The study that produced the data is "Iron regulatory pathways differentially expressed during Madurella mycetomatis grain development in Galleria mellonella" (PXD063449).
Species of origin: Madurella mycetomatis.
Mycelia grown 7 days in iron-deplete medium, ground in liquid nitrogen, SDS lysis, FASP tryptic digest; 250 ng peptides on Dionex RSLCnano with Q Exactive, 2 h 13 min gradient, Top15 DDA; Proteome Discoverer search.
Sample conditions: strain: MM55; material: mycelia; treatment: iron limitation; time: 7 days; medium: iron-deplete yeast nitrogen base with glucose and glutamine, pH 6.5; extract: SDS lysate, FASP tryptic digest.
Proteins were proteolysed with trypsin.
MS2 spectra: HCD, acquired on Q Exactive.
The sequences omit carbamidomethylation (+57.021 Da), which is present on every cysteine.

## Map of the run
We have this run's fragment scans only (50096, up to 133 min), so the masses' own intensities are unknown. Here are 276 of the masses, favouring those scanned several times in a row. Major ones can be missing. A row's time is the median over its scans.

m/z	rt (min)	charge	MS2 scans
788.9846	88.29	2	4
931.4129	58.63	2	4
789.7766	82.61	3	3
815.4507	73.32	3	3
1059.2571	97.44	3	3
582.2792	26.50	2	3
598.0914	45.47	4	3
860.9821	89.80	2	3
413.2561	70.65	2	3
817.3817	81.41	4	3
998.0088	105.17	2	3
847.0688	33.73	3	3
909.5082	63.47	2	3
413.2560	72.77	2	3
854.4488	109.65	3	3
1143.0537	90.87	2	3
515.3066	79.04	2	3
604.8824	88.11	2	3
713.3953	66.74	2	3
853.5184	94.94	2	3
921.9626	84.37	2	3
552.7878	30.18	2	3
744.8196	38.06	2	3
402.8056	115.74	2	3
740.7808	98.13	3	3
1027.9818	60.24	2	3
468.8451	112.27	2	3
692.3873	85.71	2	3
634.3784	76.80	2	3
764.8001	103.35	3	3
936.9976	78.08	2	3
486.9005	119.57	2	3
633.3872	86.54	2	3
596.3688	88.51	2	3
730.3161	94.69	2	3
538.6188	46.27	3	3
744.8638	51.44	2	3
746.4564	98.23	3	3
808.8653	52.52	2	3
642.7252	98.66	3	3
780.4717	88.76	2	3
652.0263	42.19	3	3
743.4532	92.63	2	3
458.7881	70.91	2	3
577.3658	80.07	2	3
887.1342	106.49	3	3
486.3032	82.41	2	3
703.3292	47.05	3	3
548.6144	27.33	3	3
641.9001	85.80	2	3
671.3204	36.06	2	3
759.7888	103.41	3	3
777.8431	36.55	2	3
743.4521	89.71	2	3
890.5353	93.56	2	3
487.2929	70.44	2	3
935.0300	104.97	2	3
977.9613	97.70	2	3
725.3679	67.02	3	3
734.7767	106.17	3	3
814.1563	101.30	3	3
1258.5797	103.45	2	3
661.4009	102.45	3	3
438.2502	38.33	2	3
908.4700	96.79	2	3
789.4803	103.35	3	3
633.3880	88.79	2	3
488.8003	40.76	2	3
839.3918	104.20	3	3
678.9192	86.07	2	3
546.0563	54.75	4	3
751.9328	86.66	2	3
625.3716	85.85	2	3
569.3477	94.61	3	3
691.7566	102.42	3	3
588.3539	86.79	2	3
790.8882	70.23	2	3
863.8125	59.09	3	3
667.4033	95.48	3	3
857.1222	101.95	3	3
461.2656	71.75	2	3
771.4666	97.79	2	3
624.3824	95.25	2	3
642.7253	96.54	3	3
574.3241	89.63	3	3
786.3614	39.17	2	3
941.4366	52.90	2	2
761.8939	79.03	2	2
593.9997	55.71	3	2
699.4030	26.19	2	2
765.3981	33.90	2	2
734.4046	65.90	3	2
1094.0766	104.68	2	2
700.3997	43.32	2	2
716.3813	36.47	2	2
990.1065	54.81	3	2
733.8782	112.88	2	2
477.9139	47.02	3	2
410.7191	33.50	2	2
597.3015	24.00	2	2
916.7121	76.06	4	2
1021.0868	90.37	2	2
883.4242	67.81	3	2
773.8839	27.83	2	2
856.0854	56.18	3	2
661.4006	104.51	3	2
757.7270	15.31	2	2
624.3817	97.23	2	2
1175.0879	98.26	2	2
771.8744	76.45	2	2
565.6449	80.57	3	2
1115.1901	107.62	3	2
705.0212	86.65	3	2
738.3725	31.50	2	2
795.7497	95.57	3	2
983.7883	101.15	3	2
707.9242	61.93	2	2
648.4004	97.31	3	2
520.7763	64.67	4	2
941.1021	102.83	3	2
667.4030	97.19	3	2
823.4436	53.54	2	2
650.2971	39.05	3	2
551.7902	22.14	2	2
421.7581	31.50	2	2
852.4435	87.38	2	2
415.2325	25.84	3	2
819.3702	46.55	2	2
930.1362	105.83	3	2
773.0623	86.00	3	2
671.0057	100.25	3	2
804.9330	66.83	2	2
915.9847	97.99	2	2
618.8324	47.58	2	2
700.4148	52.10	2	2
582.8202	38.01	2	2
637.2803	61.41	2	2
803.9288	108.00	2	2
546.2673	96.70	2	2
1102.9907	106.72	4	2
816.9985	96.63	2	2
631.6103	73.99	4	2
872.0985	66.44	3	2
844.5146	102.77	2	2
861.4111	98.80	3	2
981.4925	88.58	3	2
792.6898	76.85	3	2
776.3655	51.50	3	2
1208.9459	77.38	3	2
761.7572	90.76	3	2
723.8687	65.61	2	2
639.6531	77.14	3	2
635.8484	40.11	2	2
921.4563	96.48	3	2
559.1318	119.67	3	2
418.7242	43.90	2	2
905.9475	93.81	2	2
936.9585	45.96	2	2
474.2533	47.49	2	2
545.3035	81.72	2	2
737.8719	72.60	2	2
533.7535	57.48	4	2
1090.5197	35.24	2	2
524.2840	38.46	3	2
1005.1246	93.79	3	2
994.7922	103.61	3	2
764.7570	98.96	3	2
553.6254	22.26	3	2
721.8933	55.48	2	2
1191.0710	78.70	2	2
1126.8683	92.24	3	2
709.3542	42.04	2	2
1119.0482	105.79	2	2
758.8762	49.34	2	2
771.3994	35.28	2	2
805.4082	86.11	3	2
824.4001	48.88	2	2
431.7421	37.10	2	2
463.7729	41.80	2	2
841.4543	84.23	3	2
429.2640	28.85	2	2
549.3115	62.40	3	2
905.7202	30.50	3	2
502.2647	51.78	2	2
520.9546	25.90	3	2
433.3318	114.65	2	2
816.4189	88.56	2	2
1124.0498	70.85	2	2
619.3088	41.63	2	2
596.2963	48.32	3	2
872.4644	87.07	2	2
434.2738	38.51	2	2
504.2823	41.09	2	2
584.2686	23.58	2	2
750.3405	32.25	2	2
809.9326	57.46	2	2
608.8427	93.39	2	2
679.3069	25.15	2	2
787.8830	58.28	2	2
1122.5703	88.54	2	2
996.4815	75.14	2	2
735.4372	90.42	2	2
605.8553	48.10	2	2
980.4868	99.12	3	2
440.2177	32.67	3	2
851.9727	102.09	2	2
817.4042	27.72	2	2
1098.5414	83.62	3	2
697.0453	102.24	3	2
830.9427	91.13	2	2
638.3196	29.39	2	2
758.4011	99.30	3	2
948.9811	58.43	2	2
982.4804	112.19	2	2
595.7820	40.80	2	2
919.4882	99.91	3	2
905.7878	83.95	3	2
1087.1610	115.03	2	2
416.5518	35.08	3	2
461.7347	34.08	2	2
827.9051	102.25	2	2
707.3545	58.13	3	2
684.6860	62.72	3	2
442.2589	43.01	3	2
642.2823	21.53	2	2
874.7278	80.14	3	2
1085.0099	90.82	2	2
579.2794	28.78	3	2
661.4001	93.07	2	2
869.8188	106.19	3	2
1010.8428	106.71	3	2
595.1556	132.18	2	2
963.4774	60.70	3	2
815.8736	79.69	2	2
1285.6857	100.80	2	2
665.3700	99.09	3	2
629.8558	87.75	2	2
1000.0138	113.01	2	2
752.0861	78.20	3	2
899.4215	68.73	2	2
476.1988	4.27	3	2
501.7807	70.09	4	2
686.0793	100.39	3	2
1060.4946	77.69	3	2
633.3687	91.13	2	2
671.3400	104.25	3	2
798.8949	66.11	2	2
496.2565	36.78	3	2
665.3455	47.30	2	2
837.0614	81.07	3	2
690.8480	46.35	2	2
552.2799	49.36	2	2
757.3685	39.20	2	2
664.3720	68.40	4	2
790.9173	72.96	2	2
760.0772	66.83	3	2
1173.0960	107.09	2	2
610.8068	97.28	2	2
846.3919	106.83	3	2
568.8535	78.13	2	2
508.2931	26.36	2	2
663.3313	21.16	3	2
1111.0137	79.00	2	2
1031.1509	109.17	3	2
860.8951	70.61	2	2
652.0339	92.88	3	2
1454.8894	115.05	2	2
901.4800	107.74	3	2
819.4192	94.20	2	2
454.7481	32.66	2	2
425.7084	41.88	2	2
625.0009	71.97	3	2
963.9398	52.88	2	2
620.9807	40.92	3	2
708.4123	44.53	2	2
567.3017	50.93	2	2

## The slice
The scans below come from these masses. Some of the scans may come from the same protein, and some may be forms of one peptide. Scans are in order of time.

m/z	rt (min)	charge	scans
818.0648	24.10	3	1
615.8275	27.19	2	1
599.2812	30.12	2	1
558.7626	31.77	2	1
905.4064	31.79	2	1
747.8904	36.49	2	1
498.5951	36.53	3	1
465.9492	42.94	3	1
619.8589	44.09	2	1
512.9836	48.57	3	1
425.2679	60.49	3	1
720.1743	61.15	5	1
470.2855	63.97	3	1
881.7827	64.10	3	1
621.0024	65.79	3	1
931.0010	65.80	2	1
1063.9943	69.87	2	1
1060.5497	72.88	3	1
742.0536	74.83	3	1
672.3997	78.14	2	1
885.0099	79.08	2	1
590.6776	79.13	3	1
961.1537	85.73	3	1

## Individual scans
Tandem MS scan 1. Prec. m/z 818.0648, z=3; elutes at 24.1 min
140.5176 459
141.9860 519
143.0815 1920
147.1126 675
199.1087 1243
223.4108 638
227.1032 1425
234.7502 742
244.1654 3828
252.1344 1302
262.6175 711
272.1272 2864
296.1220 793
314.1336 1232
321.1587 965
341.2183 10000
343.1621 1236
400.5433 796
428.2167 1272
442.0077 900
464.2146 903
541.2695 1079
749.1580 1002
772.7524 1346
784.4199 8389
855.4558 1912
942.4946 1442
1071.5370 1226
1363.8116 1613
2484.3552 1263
ID: AAEAPTTQTPATSGPESAPSTSAPPK (90%)
Ion assignments: 143.0815 [b2], 147.1126 [y1], 199.1087 [internal-PT], 227.1032 [internal-PE], 244.1654 [y2], 272.1272 [b3], 296.1220 [internal-PES-H2O], 314.1336 [internal-PES], 341.2183 [y3], 343.1621 [b4], 428.2167 [internal-PTTQ], 784.4199 [y8], 855.4558 [y9], 942.4946 [y10], 1071.5370 [y11]

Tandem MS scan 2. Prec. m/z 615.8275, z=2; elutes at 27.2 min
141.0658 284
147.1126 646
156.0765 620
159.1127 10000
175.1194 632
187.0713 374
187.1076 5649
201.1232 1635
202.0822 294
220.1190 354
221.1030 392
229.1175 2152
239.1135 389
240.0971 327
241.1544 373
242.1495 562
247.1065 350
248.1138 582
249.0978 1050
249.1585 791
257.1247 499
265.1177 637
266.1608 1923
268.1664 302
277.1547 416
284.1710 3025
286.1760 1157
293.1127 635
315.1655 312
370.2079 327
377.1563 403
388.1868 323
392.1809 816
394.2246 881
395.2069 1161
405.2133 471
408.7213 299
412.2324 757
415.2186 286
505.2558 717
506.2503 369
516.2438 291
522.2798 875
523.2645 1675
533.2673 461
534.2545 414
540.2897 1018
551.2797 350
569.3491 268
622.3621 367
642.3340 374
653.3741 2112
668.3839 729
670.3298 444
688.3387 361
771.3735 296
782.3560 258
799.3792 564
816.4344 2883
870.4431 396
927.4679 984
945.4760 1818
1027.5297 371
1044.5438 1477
ID: unidentified

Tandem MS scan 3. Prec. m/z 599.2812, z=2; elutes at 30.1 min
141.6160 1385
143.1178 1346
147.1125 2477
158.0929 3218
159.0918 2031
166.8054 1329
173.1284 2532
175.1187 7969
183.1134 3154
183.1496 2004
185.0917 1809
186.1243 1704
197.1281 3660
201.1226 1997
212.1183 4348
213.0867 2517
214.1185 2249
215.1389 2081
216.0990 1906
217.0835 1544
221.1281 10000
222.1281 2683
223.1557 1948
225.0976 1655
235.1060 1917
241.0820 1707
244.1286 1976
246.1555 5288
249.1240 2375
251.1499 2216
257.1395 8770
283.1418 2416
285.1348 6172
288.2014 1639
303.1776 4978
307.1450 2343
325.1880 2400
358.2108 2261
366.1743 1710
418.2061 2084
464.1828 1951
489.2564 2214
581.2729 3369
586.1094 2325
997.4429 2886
ID: VTETWYDGAR (99%)
Ion assignments: 158.0929 [y1-NH3], 159.0918 [imm. W], 173.1284 [a2], 175.1187 [y1], 183.1134 [b2-H2O], 201.1226 [b2], 246.1555 [y2], 303.1776 [y3], 418.2061 [y4], 581.2729 [y5], 997.4429 [y8]

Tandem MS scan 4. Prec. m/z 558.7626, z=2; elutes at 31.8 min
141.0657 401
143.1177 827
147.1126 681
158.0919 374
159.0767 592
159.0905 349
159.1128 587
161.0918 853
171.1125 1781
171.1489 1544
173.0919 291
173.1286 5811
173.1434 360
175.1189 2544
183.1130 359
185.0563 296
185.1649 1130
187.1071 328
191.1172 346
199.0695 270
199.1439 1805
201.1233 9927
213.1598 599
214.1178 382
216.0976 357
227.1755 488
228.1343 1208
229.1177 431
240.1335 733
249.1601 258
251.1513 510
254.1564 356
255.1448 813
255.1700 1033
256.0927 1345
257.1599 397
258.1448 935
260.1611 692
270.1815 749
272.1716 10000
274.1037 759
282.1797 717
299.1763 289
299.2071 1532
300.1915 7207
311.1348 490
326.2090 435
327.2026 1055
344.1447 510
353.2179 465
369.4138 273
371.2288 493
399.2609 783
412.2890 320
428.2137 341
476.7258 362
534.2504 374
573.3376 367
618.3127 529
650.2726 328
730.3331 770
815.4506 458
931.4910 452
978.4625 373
ID: ASDLDDLDPR (75%)
Ion assignments: 141.0657 [b2-H2O], 158.0919 [y1-NH3], 159.0767 [b2], 175.1189 [y1], 255.1448 [y2-NH3], 256.0927 [b3-H2O], 272.1716 [y2], 274.1037 [b3], 344.1447 [internal-DLD], 730.3331 [b7]

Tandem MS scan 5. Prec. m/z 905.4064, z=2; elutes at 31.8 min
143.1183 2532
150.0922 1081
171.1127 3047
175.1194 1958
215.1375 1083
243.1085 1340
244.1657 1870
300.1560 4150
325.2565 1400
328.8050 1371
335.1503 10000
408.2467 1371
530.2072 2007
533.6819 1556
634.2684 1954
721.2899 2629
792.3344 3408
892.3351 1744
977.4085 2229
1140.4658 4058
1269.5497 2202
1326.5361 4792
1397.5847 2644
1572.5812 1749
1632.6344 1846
ID: AVELAGEYNAASSPDCR (99%)
Ion assignments: 143.1183 [a2], 171.1127 [b2], 175.1194 [y1], 300.1560 [b3], 335.1503 [y2], 530.2072 [y4-NH3], 634.2684 [y5], 721.2899 [y6], 792.3344 [y7], 977.4085 [y9], 1140.4658 [y10], 1326.5361 [y12], 1397.5847 [y13]

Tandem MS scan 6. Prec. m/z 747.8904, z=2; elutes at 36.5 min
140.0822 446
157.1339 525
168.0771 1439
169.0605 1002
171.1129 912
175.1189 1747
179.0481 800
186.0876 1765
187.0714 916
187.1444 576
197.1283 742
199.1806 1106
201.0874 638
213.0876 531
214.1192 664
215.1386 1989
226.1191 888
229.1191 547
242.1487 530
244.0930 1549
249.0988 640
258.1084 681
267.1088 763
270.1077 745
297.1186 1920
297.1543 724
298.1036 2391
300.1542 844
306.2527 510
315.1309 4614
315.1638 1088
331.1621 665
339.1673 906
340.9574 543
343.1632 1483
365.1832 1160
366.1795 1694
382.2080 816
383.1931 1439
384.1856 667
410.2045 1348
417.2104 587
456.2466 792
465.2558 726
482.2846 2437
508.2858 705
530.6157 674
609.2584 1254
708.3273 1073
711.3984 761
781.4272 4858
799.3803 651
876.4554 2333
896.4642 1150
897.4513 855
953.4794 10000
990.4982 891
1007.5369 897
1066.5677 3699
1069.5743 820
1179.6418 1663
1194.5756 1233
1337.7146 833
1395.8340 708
ID: QGELIGDAVEHVAR with an M+1 precursor (99%)
Ion assignments: 168.0771 [b2-H2O], 169.0605 [b2-NH3], 171.1129 [internal-IG], 175.1189 [y1], 186.0876 [b2], 187.0714 [internal-GE], 229.1191 [internal-VE], 244.0930 [internal-GDA], 249.0988 [internal-EH-H2O], 267.1088 [internal-EH], 297.1186 [b3-H2O], 298.1036 [b3-NH3], 300.1542 [internal-GEL], 315.1309 [b3], 343.1632 [internal-GDAV], 366.1795 [internal-VEH], 410.2045 [b4-H2O], 465.2558 [y4-NH3], 482.2846 [y4], 781.4272 [y7], 896.4642 [y8], 953.4794 [y9], 1066.5677 [y10], 1179.6418 [y11]

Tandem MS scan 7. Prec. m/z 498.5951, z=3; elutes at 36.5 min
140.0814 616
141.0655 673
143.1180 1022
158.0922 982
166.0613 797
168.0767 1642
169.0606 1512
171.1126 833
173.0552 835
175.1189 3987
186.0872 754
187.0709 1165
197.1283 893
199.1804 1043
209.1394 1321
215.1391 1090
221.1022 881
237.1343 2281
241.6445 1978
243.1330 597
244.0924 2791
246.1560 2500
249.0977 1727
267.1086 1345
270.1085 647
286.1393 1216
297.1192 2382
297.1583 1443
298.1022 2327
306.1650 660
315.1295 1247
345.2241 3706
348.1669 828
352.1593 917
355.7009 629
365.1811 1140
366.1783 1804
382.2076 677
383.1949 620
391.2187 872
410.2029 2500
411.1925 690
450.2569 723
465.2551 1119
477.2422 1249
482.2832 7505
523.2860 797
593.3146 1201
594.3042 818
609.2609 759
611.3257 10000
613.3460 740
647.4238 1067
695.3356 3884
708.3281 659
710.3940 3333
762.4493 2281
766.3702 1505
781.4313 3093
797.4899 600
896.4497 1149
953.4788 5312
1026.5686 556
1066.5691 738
ID: QGELIGDAVEHVAR (99%)
Ion assignments: 143.1180 [internal-IG-CO], 158.0922 [a2], 168.0767 [b2-H2O], 169.0606 [b2-NH3], 171.1126 [internal-IG], 173.0552 [internal-GD], 175.1189 [y1], 186.0872 [b2], 187.0709 [internal-GE], 209.1394 [internal-HV-CO], 215.1391 [internal-EL-CO], 237.1343 [internal-HV], 241.6445 [y4²⁺], 243.1330 [internal-EL], 244.0924 [internal-GDA], 246.1560 [y2], 249.0977 [internal-EH-H2O], 267.1086 [internal-EH], 286.1393 [internal-IGD], 297.1192 [b3-H2O], 297.1583 [y5-H2O²⁺], 298.1022 [b3-NH3], 306.1650 [y5²⁺], 315.1295 [b3], 345.2241 [y3], 348.1669 [internal-VEH-H2O], 355.7009 [y6²⁺], 366.1783 [internal-VEH], 391.2187 [y7²⁺], 410.2029 [b4-H2O], 465.2551 [y4-NH3], 477.2422 [y9²⁺], 482.2832 [y4], 523.2860 [b5-H2O], 593.3146 [y5-H2O], 594.3042 [y5-NH3], 611.3257 [y5], 695.3356 [b7-H2O], 710.3940 [y6], 766.3702 [b8-H2O], 781.4313 [y7], 896.4497 [y8], 953.4788 [y9], 1066.5691 [y10]

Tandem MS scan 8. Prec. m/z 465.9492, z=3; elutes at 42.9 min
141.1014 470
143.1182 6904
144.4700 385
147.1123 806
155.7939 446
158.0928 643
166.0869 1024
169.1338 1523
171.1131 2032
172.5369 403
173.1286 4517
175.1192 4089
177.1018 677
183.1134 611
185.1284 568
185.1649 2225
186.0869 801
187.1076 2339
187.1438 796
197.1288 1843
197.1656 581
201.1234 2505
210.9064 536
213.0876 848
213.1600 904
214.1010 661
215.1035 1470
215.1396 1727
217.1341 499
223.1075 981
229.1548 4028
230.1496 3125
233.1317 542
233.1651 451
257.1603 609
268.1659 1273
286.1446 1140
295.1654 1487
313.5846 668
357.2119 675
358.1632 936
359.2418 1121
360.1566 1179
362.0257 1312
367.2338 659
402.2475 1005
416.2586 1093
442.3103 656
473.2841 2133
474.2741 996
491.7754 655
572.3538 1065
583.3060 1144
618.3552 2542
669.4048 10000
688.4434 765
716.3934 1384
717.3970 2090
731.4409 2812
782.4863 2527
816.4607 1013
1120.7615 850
ID: GIDVTKLPVAVQR (99%)
Ion assignments: 143.1182 [a2], 158.0928 [y1-NH3], 171.1131 [b2], 175.1192 [y1], 268.1659 [internal-PVA], 367.2338 [internal-PVAV], 402.2475 [y3], 473.2841 [y4], 572.3538 [y5], 669.4048 [y6], 782.4863 [y7]

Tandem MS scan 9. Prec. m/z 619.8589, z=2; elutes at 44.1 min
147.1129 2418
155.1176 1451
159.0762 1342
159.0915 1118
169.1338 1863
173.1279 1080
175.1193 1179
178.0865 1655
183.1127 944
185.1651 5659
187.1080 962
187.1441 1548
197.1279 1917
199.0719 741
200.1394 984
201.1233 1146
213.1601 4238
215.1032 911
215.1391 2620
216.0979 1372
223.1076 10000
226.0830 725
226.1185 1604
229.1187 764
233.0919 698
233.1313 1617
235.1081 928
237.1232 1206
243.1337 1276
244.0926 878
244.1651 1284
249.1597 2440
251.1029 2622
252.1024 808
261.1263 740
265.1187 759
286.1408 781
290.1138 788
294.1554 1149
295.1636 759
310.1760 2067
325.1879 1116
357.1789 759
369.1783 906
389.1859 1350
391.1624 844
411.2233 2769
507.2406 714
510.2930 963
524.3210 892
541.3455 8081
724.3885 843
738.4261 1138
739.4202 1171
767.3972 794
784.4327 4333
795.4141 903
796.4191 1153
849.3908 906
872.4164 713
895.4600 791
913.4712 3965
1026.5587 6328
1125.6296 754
ID: IVLENEPGRLV (99%)
Ion assignments: 185.1651 [a2], 213.1601 [b2], 357.1789 [internal-LEN], 524.3210 [y5-NH3], 541.3455 [y5], 784.4327 [y7], 895.4600 [y8-H2O], 913.4712 [y8], 1026.5587 [y9], 1125.6296 [y10]

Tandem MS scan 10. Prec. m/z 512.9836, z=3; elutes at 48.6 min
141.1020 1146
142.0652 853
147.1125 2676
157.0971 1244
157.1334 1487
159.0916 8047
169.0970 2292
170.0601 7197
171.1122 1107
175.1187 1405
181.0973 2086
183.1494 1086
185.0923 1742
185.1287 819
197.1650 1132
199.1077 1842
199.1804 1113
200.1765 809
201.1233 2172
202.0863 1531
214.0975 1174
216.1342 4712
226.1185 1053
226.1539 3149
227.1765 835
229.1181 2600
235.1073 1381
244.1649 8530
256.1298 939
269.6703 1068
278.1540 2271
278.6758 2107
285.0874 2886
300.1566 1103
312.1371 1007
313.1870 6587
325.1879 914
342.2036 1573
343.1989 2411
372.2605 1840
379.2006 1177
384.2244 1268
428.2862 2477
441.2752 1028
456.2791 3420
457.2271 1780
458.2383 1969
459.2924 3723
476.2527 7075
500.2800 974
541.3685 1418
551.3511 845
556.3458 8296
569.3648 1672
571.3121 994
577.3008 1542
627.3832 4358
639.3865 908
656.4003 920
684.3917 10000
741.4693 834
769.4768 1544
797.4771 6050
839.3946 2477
ID: KVDIIDLLAPSKPK (99%)
Ion assignments: 147.1125 [y1], 200.1765 [a2], 226.1539 [y2-H2O], 244.1649 [y2], 256.1298 [internal-APS], 269.6703 [y5-H2O²⁺], 278.6758 [y5²⁺], 313.1870 [internal-PSK], 325.1879 [b3-H2O], 342.2036 [internal-DII], 343.1989 [b3], 372.2605 [y3], 384.2244 [internal-APSK], 428.2862 [a4], 456.2791 [b4], 457.2271 [internal-DIID], 459.2924 [y4], 541.3685 [a5], 551.3511 [b5-H2O], 556.3458 [y5], 569.3648 [b5], 627.3832 [y6], 656.4003 [a6], 684.3917 [b6], 769.4768 [a7], 797.4771 [b7]

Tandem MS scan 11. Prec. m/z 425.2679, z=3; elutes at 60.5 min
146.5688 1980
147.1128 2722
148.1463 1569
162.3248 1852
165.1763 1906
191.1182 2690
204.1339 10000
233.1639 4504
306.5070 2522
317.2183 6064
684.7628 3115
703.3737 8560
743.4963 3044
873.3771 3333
ID: LLKGDVLAFLGK (55%)
Ion assignments: 147.1128 [y1], 204.1339 [y2], 317.2183 [y3]

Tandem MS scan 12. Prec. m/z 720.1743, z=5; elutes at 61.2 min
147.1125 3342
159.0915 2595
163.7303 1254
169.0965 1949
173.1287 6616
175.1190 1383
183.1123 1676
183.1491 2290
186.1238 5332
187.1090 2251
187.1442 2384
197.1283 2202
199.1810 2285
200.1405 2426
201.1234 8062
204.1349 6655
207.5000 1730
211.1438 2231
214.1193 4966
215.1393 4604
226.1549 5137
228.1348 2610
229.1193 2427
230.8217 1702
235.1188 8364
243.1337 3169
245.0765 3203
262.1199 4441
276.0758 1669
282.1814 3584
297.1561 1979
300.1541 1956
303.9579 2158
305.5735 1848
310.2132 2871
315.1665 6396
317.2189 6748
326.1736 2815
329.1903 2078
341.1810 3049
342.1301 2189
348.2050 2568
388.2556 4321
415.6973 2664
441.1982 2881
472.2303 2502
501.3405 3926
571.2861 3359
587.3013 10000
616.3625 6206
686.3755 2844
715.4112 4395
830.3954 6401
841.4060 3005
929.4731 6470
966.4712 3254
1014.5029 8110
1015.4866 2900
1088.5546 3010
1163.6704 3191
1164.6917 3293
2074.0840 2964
ID: LEKENTDVLITVNVPHIKGEYDEDEVDLALGK with an M+1 precursor (90%)
Ion assignments: 147.1125 [y1], 186.1238 [y2-H2O], 187.1090 [y2-NH3], 204.1349 [y2], 215.1393 [a2], 243.1337 [b2], 297.1561 [internal-TVN-H2O], 300.1541 [internal-DLA], 315.1665 [internal-TVN], 317.2189 [y3], 348.2050 [internal-PHI], 388.2556 [y4], 415.6973 [b7²⁺], 501.3405 [y5], 616.3625 [y6], 830.3954 [b7], 929.4731 [b8], 1014.5029 [y18²⁺], 1088.5546 [y10]

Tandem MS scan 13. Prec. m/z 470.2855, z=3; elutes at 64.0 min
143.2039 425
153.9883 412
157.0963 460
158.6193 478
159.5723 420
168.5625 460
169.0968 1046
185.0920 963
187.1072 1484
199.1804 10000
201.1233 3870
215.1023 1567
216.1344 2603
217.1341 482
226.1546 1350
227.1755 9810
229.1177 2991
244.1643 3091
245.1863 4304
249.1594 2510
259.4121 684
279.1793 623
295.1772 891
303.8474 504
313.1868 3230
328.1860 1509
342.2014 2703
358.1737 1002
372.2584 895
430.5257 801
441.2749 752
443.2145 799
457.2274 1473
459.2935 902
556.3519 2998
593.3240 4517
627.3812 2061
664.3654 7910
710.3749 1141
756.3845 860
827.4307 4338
Against scan 10, this peptide measures about 128.09 Da lighter. The peaks in common include that scan's y2, y3, y4, y5 and y6. Moved by the same mass: scan 10's b3 to 215.1023 (b2 here), b4 to 328.1860 (b3 here), b5 to 441.2749 (b4 here).
ID: VDIIDLLAPSKPK (99%)
Ion assignments: 187.1072 [a2], 215.1023 [b2], 226.1546 [y2-H2O], 244.1643 [y2], 328.1860 [b3], 372.2584 [y3], 441.2749 [b4], 459.2935 [y4], 556.3519 [y5], 627.3812 [y6]

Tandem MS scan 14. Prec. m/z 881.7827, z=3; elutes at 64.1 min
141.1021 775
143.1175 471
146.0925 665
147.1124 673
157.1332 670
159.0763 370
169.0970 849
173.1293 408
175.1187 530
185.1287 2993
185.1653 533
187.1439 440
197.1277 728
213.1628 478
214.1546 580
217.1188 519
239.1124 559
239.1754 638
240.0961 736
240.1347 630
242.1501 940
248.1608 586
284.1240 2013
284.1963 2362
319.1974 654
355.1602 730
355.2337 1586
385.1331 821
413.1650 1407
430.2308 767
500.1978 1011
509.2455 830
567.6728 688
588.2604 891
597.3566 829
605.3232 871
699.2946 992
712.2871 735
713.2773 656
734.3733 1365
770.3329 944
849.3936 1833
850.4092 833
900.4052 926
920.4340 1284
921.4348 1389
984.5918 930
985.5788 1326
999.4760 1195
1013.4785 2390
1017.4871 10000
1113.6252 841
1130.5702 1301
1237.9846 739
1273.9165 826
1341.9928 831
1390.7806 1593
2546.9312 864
ID: IAVIAEEGDDIGSLQIPADESAQATK with an M+2 precursor (98%)
Ion assignments: 141.1021 [internal-PA-CO], 147.1124 [y1], 157.1332 [a2], 159.0763 [internal-SA], 169.0970 [internal-PA], 185.1287 [b2], 214.1546 [internal-LQ-CO], 242.1501 [internal-LQ], 248.1608 [y2], 284.1240 [internal-PAD], 284.1963 [b3], 319.1974 [y3], 355.2337 [internal-LQI], 413.1650 [internal-PADE], 430.2308 [y4-NH3], 500.1978 [internal-PADES], 509.2455 [y10²⁺], 597.3566 [b6], 605.3232 [y6], 734.3733 [y7], 849.3936 [y8], 920.4340 [y9], 921.4348 [y18-NH3²⁺], 999.4760 [y10-H2O], 1013.4785 [b10], 1017.4871 [y10], 1130.5702 [y11]

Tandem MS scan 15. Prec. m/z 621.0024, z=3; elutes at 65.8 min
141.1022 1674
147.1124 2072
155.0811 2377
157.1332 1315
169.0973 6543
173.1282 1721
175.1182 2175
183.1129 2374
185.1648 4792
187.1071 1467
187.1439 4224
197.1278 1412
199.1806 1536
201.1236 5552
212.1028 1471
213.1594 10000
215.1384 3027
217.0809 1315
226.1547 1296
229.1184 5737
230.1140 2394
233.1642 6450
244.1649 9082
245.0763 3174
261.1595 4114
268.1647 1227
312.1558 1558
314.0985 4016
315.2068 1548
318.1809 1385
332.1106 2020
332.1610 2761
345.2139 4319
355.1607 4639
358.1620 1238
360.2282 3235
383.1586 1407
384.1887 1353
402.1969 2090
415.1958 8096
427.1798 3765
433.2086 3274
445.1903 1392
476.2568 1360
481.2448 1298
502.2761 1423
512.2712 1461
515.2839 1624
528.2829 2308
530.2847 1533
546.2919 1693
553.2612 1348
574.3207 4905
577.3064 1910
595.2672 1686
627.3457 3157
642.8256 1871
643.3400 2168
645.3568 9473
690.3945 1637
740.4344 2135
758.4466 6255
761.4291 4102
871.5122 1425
ID: LDESIPAYTLIATQTPK (99%)
Ion assignments: 147.1124 [y1], 201.1236 [a2], 226.1547 [y2-H2O], 229.1184 [b2], 244.1649 [y2], 314.0985 [internal-DES-H2O], 332.1106 [internal-DES], 332.1610 [internal-PAY], 345.2139 [y3], 358.1620 [b3], 402.1969 [internal-ATQT], 427.1798 [b4-H2O], 433.2086 [internal-PAYT], 445.1903 [b4], 546.2919 [internal-PAYTL], 574.3207 [y5], 627.3457 [y6-H2O], 645.3568 [y6], 740.4344 [y7-H2O], 758.4466 [y7], 871.5122 [y8]

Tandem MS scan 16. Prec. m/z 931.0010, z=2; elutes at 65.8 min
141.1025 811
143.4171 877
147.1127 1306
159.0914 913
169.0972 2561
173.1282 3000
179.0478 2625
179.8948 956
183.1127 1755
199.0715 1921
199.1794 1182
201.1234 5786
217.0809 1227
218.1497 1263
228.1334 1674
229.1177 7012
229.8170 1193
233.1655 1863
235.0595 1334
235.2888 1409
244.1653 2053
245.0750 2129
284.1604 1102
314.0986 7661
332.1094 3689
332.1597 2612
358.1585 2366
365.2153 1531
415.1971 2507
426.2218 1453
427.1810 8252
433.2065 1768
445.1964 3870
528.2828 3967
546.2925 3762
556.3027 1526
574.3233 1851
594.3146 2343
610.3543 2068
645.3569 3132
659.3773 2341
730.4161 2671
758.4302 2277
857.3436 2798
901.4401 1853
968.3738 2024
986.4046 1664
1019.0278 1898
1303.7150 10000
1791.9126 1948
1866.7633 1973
Same neutral mass as scan 15, in a different charge state and at about the same time. Shared peaks include scan 15's b2, b3, b4, y1, y2, y5, y6 and y7.
ID: LDESIPAYTLIATQTPK (99%)
Ion assignments: 147.1127 [y1], 201.1234 [a2], 229.1177 [b2], 244.1653 [y2], 314.0986 [internal-DES-H2O], 332.1094 [internal-DES], 332.1597 [internal-PAY], 358.1585 [b3], 427.1810 [b4-H2O], 433.2065 [internal-PAYT], 445.1964 [b4], 546.2925 [internal-PAYTL], 556.3027 [y5-H2O], 574.3233 [y5], 645.3569 [y6], 659.3773 [internal-PAYTLI], 758.4302 [y7], 1303.7150 [y12]

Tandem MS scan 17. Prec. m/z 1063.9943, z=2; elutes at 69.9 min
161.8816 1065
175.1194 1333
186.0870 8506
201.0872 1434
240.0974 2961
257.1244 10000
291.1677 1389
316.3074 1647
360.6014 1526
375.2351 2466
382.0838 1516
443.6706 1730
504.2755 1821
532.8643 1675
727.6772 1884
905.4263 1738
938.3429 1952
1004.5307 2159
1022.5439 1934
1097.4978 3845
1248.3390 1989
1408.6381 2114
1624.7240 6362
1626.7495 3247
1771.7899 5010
ID: GQAVFSEEEEQEFLELSR (90%)
Ion assignments: 175.1194 [y1], 186.0870 [b2], 240.0974 [b3-NH3], 257.1244 [b3], 375.2351 [y3], 504.2755 [y4], 1408.6381 [y11], 1624.7240 [y13], 1771.7899 [y14]

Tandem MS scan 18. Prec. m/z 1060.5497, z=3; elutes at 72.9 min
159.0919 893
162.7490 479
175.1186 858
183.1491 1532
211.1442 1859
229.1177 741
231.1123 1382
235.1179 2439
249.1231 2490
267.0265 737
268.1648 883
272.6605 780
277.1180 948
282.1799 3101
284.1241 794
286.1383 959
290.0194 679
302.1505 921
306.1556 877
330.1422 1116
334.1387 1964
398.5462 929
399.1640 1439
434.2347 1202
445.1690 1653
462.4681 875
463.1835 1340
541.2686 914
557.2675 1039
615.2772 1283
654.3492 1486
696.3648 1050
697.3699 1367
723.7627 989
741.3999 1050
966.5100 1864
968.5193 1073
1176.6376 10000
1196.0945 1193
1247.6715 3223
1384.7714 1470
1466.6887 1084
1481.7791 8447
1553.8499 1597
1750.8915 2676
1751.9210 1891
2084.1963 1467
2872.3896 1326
ID: EFADLGAPLALGSDAPTAPHAPLGNVYVGTTR with an M+1 precursor (90%)
Ion assignments: 175.1186 [y1], 183.1491 [internal-PL-CO], 211.1442 [internal-PL], 229.1177 [internal-DL], 235.1179 [internal-PH], 249.1231 [a2], 268.1648 [internal-PLG], 277.1180 [b2], 282.1799 [internal-APL], 284.1241 [internal-DAP], 286.1383 [internal-DLG], 306.1556 [internal-APH], 330.1422 [b3-H2O], 334.1387 [internal-FAD], 434.2347 [y4], 445.1690 [b4-H2O], 463.1835 [b4], 615.2772 [b6-H2O], 696.3648 [y6], 697.3699 [y6 13C], 741.3999 [y14²⁺], 966.5100 [y9], 1176.6376 [y11], 1247.6715 [y12], 1481.7791 [y14]

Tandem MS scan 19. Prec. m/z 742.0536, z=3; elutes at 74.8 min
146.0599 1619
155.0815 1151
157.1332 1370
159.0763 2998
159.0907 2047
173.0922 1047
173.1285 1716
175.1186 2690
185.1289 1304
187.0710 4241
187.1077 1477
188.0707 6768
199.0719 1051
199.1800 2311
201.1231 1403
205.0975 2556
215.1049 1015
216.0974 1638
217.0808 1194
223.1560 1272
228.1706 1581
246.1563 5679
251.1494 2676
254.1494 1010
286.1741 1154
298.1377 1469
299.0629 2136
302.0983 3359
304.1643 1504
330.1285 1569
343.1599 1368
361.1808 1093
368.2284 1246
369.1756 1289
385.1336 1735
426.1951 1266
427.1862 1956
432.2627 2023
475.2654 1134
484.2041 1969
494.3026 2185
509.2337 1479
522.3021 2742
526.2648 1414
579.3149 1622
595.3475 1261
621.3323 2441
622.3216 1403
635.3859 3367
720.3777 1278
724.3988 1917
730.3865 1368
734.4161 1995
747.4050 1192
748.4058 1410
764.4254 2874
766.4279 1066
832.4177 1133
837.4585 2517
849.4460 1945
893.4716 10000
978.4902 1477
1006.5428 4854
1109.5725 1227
ID: ALTVHLEELVGEDADTVKVW (99%)
Ion assignments: 157.1332 [a2], 159.0907 [imm. W], 185.1289 [b2], 205.0975 [y1], 286.1741 [b3], 302.0983 [internal-GED], 304.1643 [y2], 432.2627 [y3], 509.2337 [internal-HLEE], 522.3021 [b5], 635.3859 [b6], 730.3865 [y6-NH3], 747.4050 [y6], 764.4254 [b7], 893.4716 [b8], 1006.5428 [b9]

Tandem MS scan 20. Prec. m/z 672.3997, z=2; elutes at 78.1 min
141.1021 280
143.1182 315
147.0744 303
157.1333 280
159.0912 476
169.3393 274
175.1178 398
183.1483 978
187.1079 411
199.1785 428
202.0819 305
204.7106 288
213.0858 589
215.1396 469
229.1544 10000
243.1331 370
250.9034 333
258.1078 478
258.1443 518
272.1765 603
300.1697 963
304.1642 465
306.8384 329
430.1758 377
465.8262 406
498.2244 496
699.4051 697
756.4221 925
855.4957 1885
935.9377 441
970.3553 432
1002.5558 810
ID: KIQESLGVFLPL (80%)
Ion assignments: 229.1544 [y2], 258.1078 [internal-QE], 258.1443 [internal-SLG], 304.1642 [internal-GVF], 699.4051 [b6], 756.4221 [b7], 855.4957 [b8], 1002.5558 [b9]

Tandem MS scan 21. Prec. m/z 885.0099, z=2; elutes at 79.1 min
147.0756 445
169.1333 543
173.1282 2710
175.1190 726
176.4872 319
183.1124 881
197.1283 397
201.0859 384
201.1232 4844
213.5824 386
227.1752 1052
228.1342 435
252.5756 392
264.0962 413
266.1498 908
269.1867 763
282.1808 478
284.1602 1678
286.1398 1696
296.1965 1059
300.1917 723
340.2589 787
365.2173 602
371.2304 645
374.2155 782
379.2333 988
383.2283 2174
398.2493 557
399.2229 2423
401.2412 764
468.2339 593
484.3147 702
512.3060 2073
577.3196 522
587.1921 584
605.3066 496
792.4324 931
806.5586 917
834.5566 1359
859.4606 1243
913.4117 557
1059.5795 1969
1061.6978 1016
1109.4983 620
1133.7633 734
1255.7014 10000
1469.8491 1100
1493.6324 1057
ID: SLVTLPVSLSAVVEAQR (99%)
Ion assignments: 169.1333 [internal-PV-CO], 173.1282 [a2], 175.1190 [y1], 183.1124 [b2-H2O], 197.1283 [internal-PV], 201.0859 [internal-EA], 201.1232 [b2], 266.1498 [internal-PVS-H2O], 282.1808 [b3-H2O], 284.1602 [internal-PVS], 300.1917 [b3], 371.2304 [internal-LSAV], 374.2155 [y3], 383.2283 [b4-H2O], 399.2229 [internal-AVVE], 401.2412 [b4], 859.4606 [y8], 1059.5795 [y10], 1255.7014 [y12]

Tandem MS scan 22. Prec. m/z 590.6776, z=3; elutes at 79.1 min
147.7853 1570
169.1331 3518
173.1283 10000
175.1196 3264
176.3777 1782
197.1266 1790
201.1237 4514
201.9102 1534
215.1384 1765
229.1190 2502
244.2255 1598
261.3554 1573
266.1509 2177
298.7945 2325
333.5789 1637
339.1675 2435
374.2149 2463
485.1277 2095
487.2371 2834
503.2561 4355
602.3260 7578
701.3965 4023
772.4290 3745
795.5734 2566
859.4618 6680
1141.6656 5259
ID: SLVTLPVSLSAVVEAQR with an M+1 precursor (99%)
Ion assignments: 169.1331 [internal-PV-CO], 173.1283 [a2], 175.1196 [y1], 197.1266 [internal-PV], 201.1237 [b2], 215.1384 [internal-TL], 229.1190 [internal-VE], 374.2149 [y3], 503.2561 [y4], 602.3260 [y5], 701.3965 [y6], 772.4290 [y7], 859.4618 [y8]

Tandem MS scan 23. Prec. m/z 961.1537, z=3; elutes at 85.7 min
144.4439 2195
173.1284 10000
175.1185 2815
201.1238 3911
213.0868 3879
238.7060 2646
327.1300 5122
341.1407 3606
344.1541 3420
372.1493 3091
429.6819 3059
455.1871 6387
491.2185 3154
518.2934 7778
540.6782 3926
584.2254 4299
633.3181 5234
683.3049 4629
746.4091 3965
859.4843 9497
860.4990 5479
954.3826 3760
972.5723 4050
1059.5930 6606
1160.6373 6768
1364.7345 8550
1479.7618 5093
ID: TVPDNQEVYIDKDGFTSIIIDITER (90%)
Ion assignments: 173.1284 [a2], 175.1185 [y1], 201.1238 [b2], 213.0868 [internal-PD], 327.1300 [internal-PDN], 372.1493 [internal-NQE], 455.1871 [internal-PDNQ], 518.2934 [y4], 584.2254 [internal-PDNQE], 633.3181 [y5], 746.4091 [y6], 859.4843 [y7], 972.5723 [y8], 1059.5930 [y9], 1160.6373 [y10], 1364.7345 [y12], 1479.7618 [y13]

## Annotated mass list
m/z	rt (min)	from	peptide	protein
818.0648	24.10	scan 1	AAEAPTTQTPATSGPESAPSTSAPPK	Pyruvate dehydrogenase complex protein X component, mitochondrial (A0A175VRF7)
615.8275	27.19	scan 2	no label	-
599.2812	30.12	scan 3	VTETWYDGAR	Amidohydrolase YtcJ (A0A175W729)
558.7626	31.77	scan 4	ASDLDDLDPR (uncertain)	Amidohydrolase YtcJ (A0A175W729), if the peptide is right
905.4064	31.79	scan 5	AVELAGEYNAASSPDCR	Amidohydrolase YtcJ (A0A175W729)
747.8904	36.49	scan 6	QGELIGDAVEHVAR with an M+1 precursor	Ran guanine nucleotide release factor (A0A175WH52)
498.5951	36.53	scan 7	QGELIGDAVEHVAR	Ran guanine nucleotide release factor (A0A175WH52)
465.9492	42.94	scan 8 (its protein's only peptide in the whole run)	GIDVTKLPVAVQR	Putative nucleolar complex protein 14 (A0A175W206) (rests on one peptide)
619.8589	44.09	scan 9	IVLENEPGRLV	Pyruvate dehydrogenase complex protein X component, mitochondrial (A0A175VRF7)
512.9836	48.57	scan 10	KVDIIDLLAPSKPK	Pyruvate dehydrogenase complex protein X component, mitochondrial (A0A175VRF7)
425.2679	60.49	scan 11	LLKGDVLAFLGK (uncertain)	Pyruvate dehydrogenase complex protein X component, mitochondrial (A0A175VRF7), if the peptide is right
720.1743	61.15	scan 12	LEKENTDVLITVNVPHIKGEYDEDEVDLALGK with an M+1 precursor	Ran guanine nucleotide release factor (A0A175WH52)
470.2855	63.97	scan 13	VDIIDLLAPSKPK	Pyruvate dehydrogenase complex protein X component, mitochondrial (A0A175VRF7)
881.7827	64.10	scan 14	IAVIAEEGDDIGSLQIPADESAQATK with an M+2 precursor	Pyruvate dehydrogenase complex protein X component, mitochondrial (A0A175VRF7)
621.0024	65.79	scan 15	LDESIPAYTLIATQTPK	Ran guanine nucleotide release factor (A0A175WH52)
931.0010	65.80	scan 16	LDESIPAYTLIATQTPK	Ran guanine nucleotide release factor (A0A175WH52)
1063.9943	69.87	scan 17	GQAVFSEEEEQEFLELSR	DNA replication licensing factor MCM5 (A0A175W538)
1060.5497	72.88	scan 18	EFADLGAPLALGSDAPTAPHAPLGNVYVGTTR with an M+1 precursor	Amidohydrolase YtcJ (A0A175W729)
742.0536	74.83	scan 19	ALTVHLEELVGEDADTVKVW	Ran guanine nucleotide release factor (A0A175WH52)
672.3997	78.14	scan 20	KIQESLGVFLPL (uncertain)	Pyruvate dehydrogenase complex protein X component, mitochondrial (A0A175VRF7), if the peptide is right
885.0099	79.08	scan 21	SLVTLPVSLSAVVEAQR	Pyruvate dehydrogenase complex protein X component, mitochondrial (A0A175VRF7)
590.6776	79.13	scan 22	SLVTLPVSLSAVVEAQR with an M+1 precursor	Pyruvate dehydrogenase complex protein X component, mitochondrial (A0A175VRF7)
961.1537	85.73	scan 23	TVPDNQEVYIDKDGFTSIIIDITER	Ran guanine nucleotide release factor (A0A175WH52)

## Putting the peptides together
- Scans 1, 9, 10, 13, 14, 21 and 22: 6 peptides of Pyruvate dehydrogenase complex protein X component, mitochondrial (MMYC01_209431, A0A175VRF7). These scans cover residues 109-160, 270-286, 366-379 and 420-430 of its 431 residues. Scans 11 and 20 may belong here too.
- Scans 3, 5 and 18: 3 peptides of Amidohydrolase YtcJ (MMYC01_203521, A0A175W729). These scans cover residues 288-304, 439-470 and 519-528 of its 532 residues. Scan 4 may belong here too.
- Scans 6, 7, 12, 15, 16, 19 and 23: 5 peptides of Ran guanine nucleotide release factor (MMYC01_201345, A0A175WH52). These scans cover residues 32-56, 70-89, 99-115 and 139-184 of its 200 residues.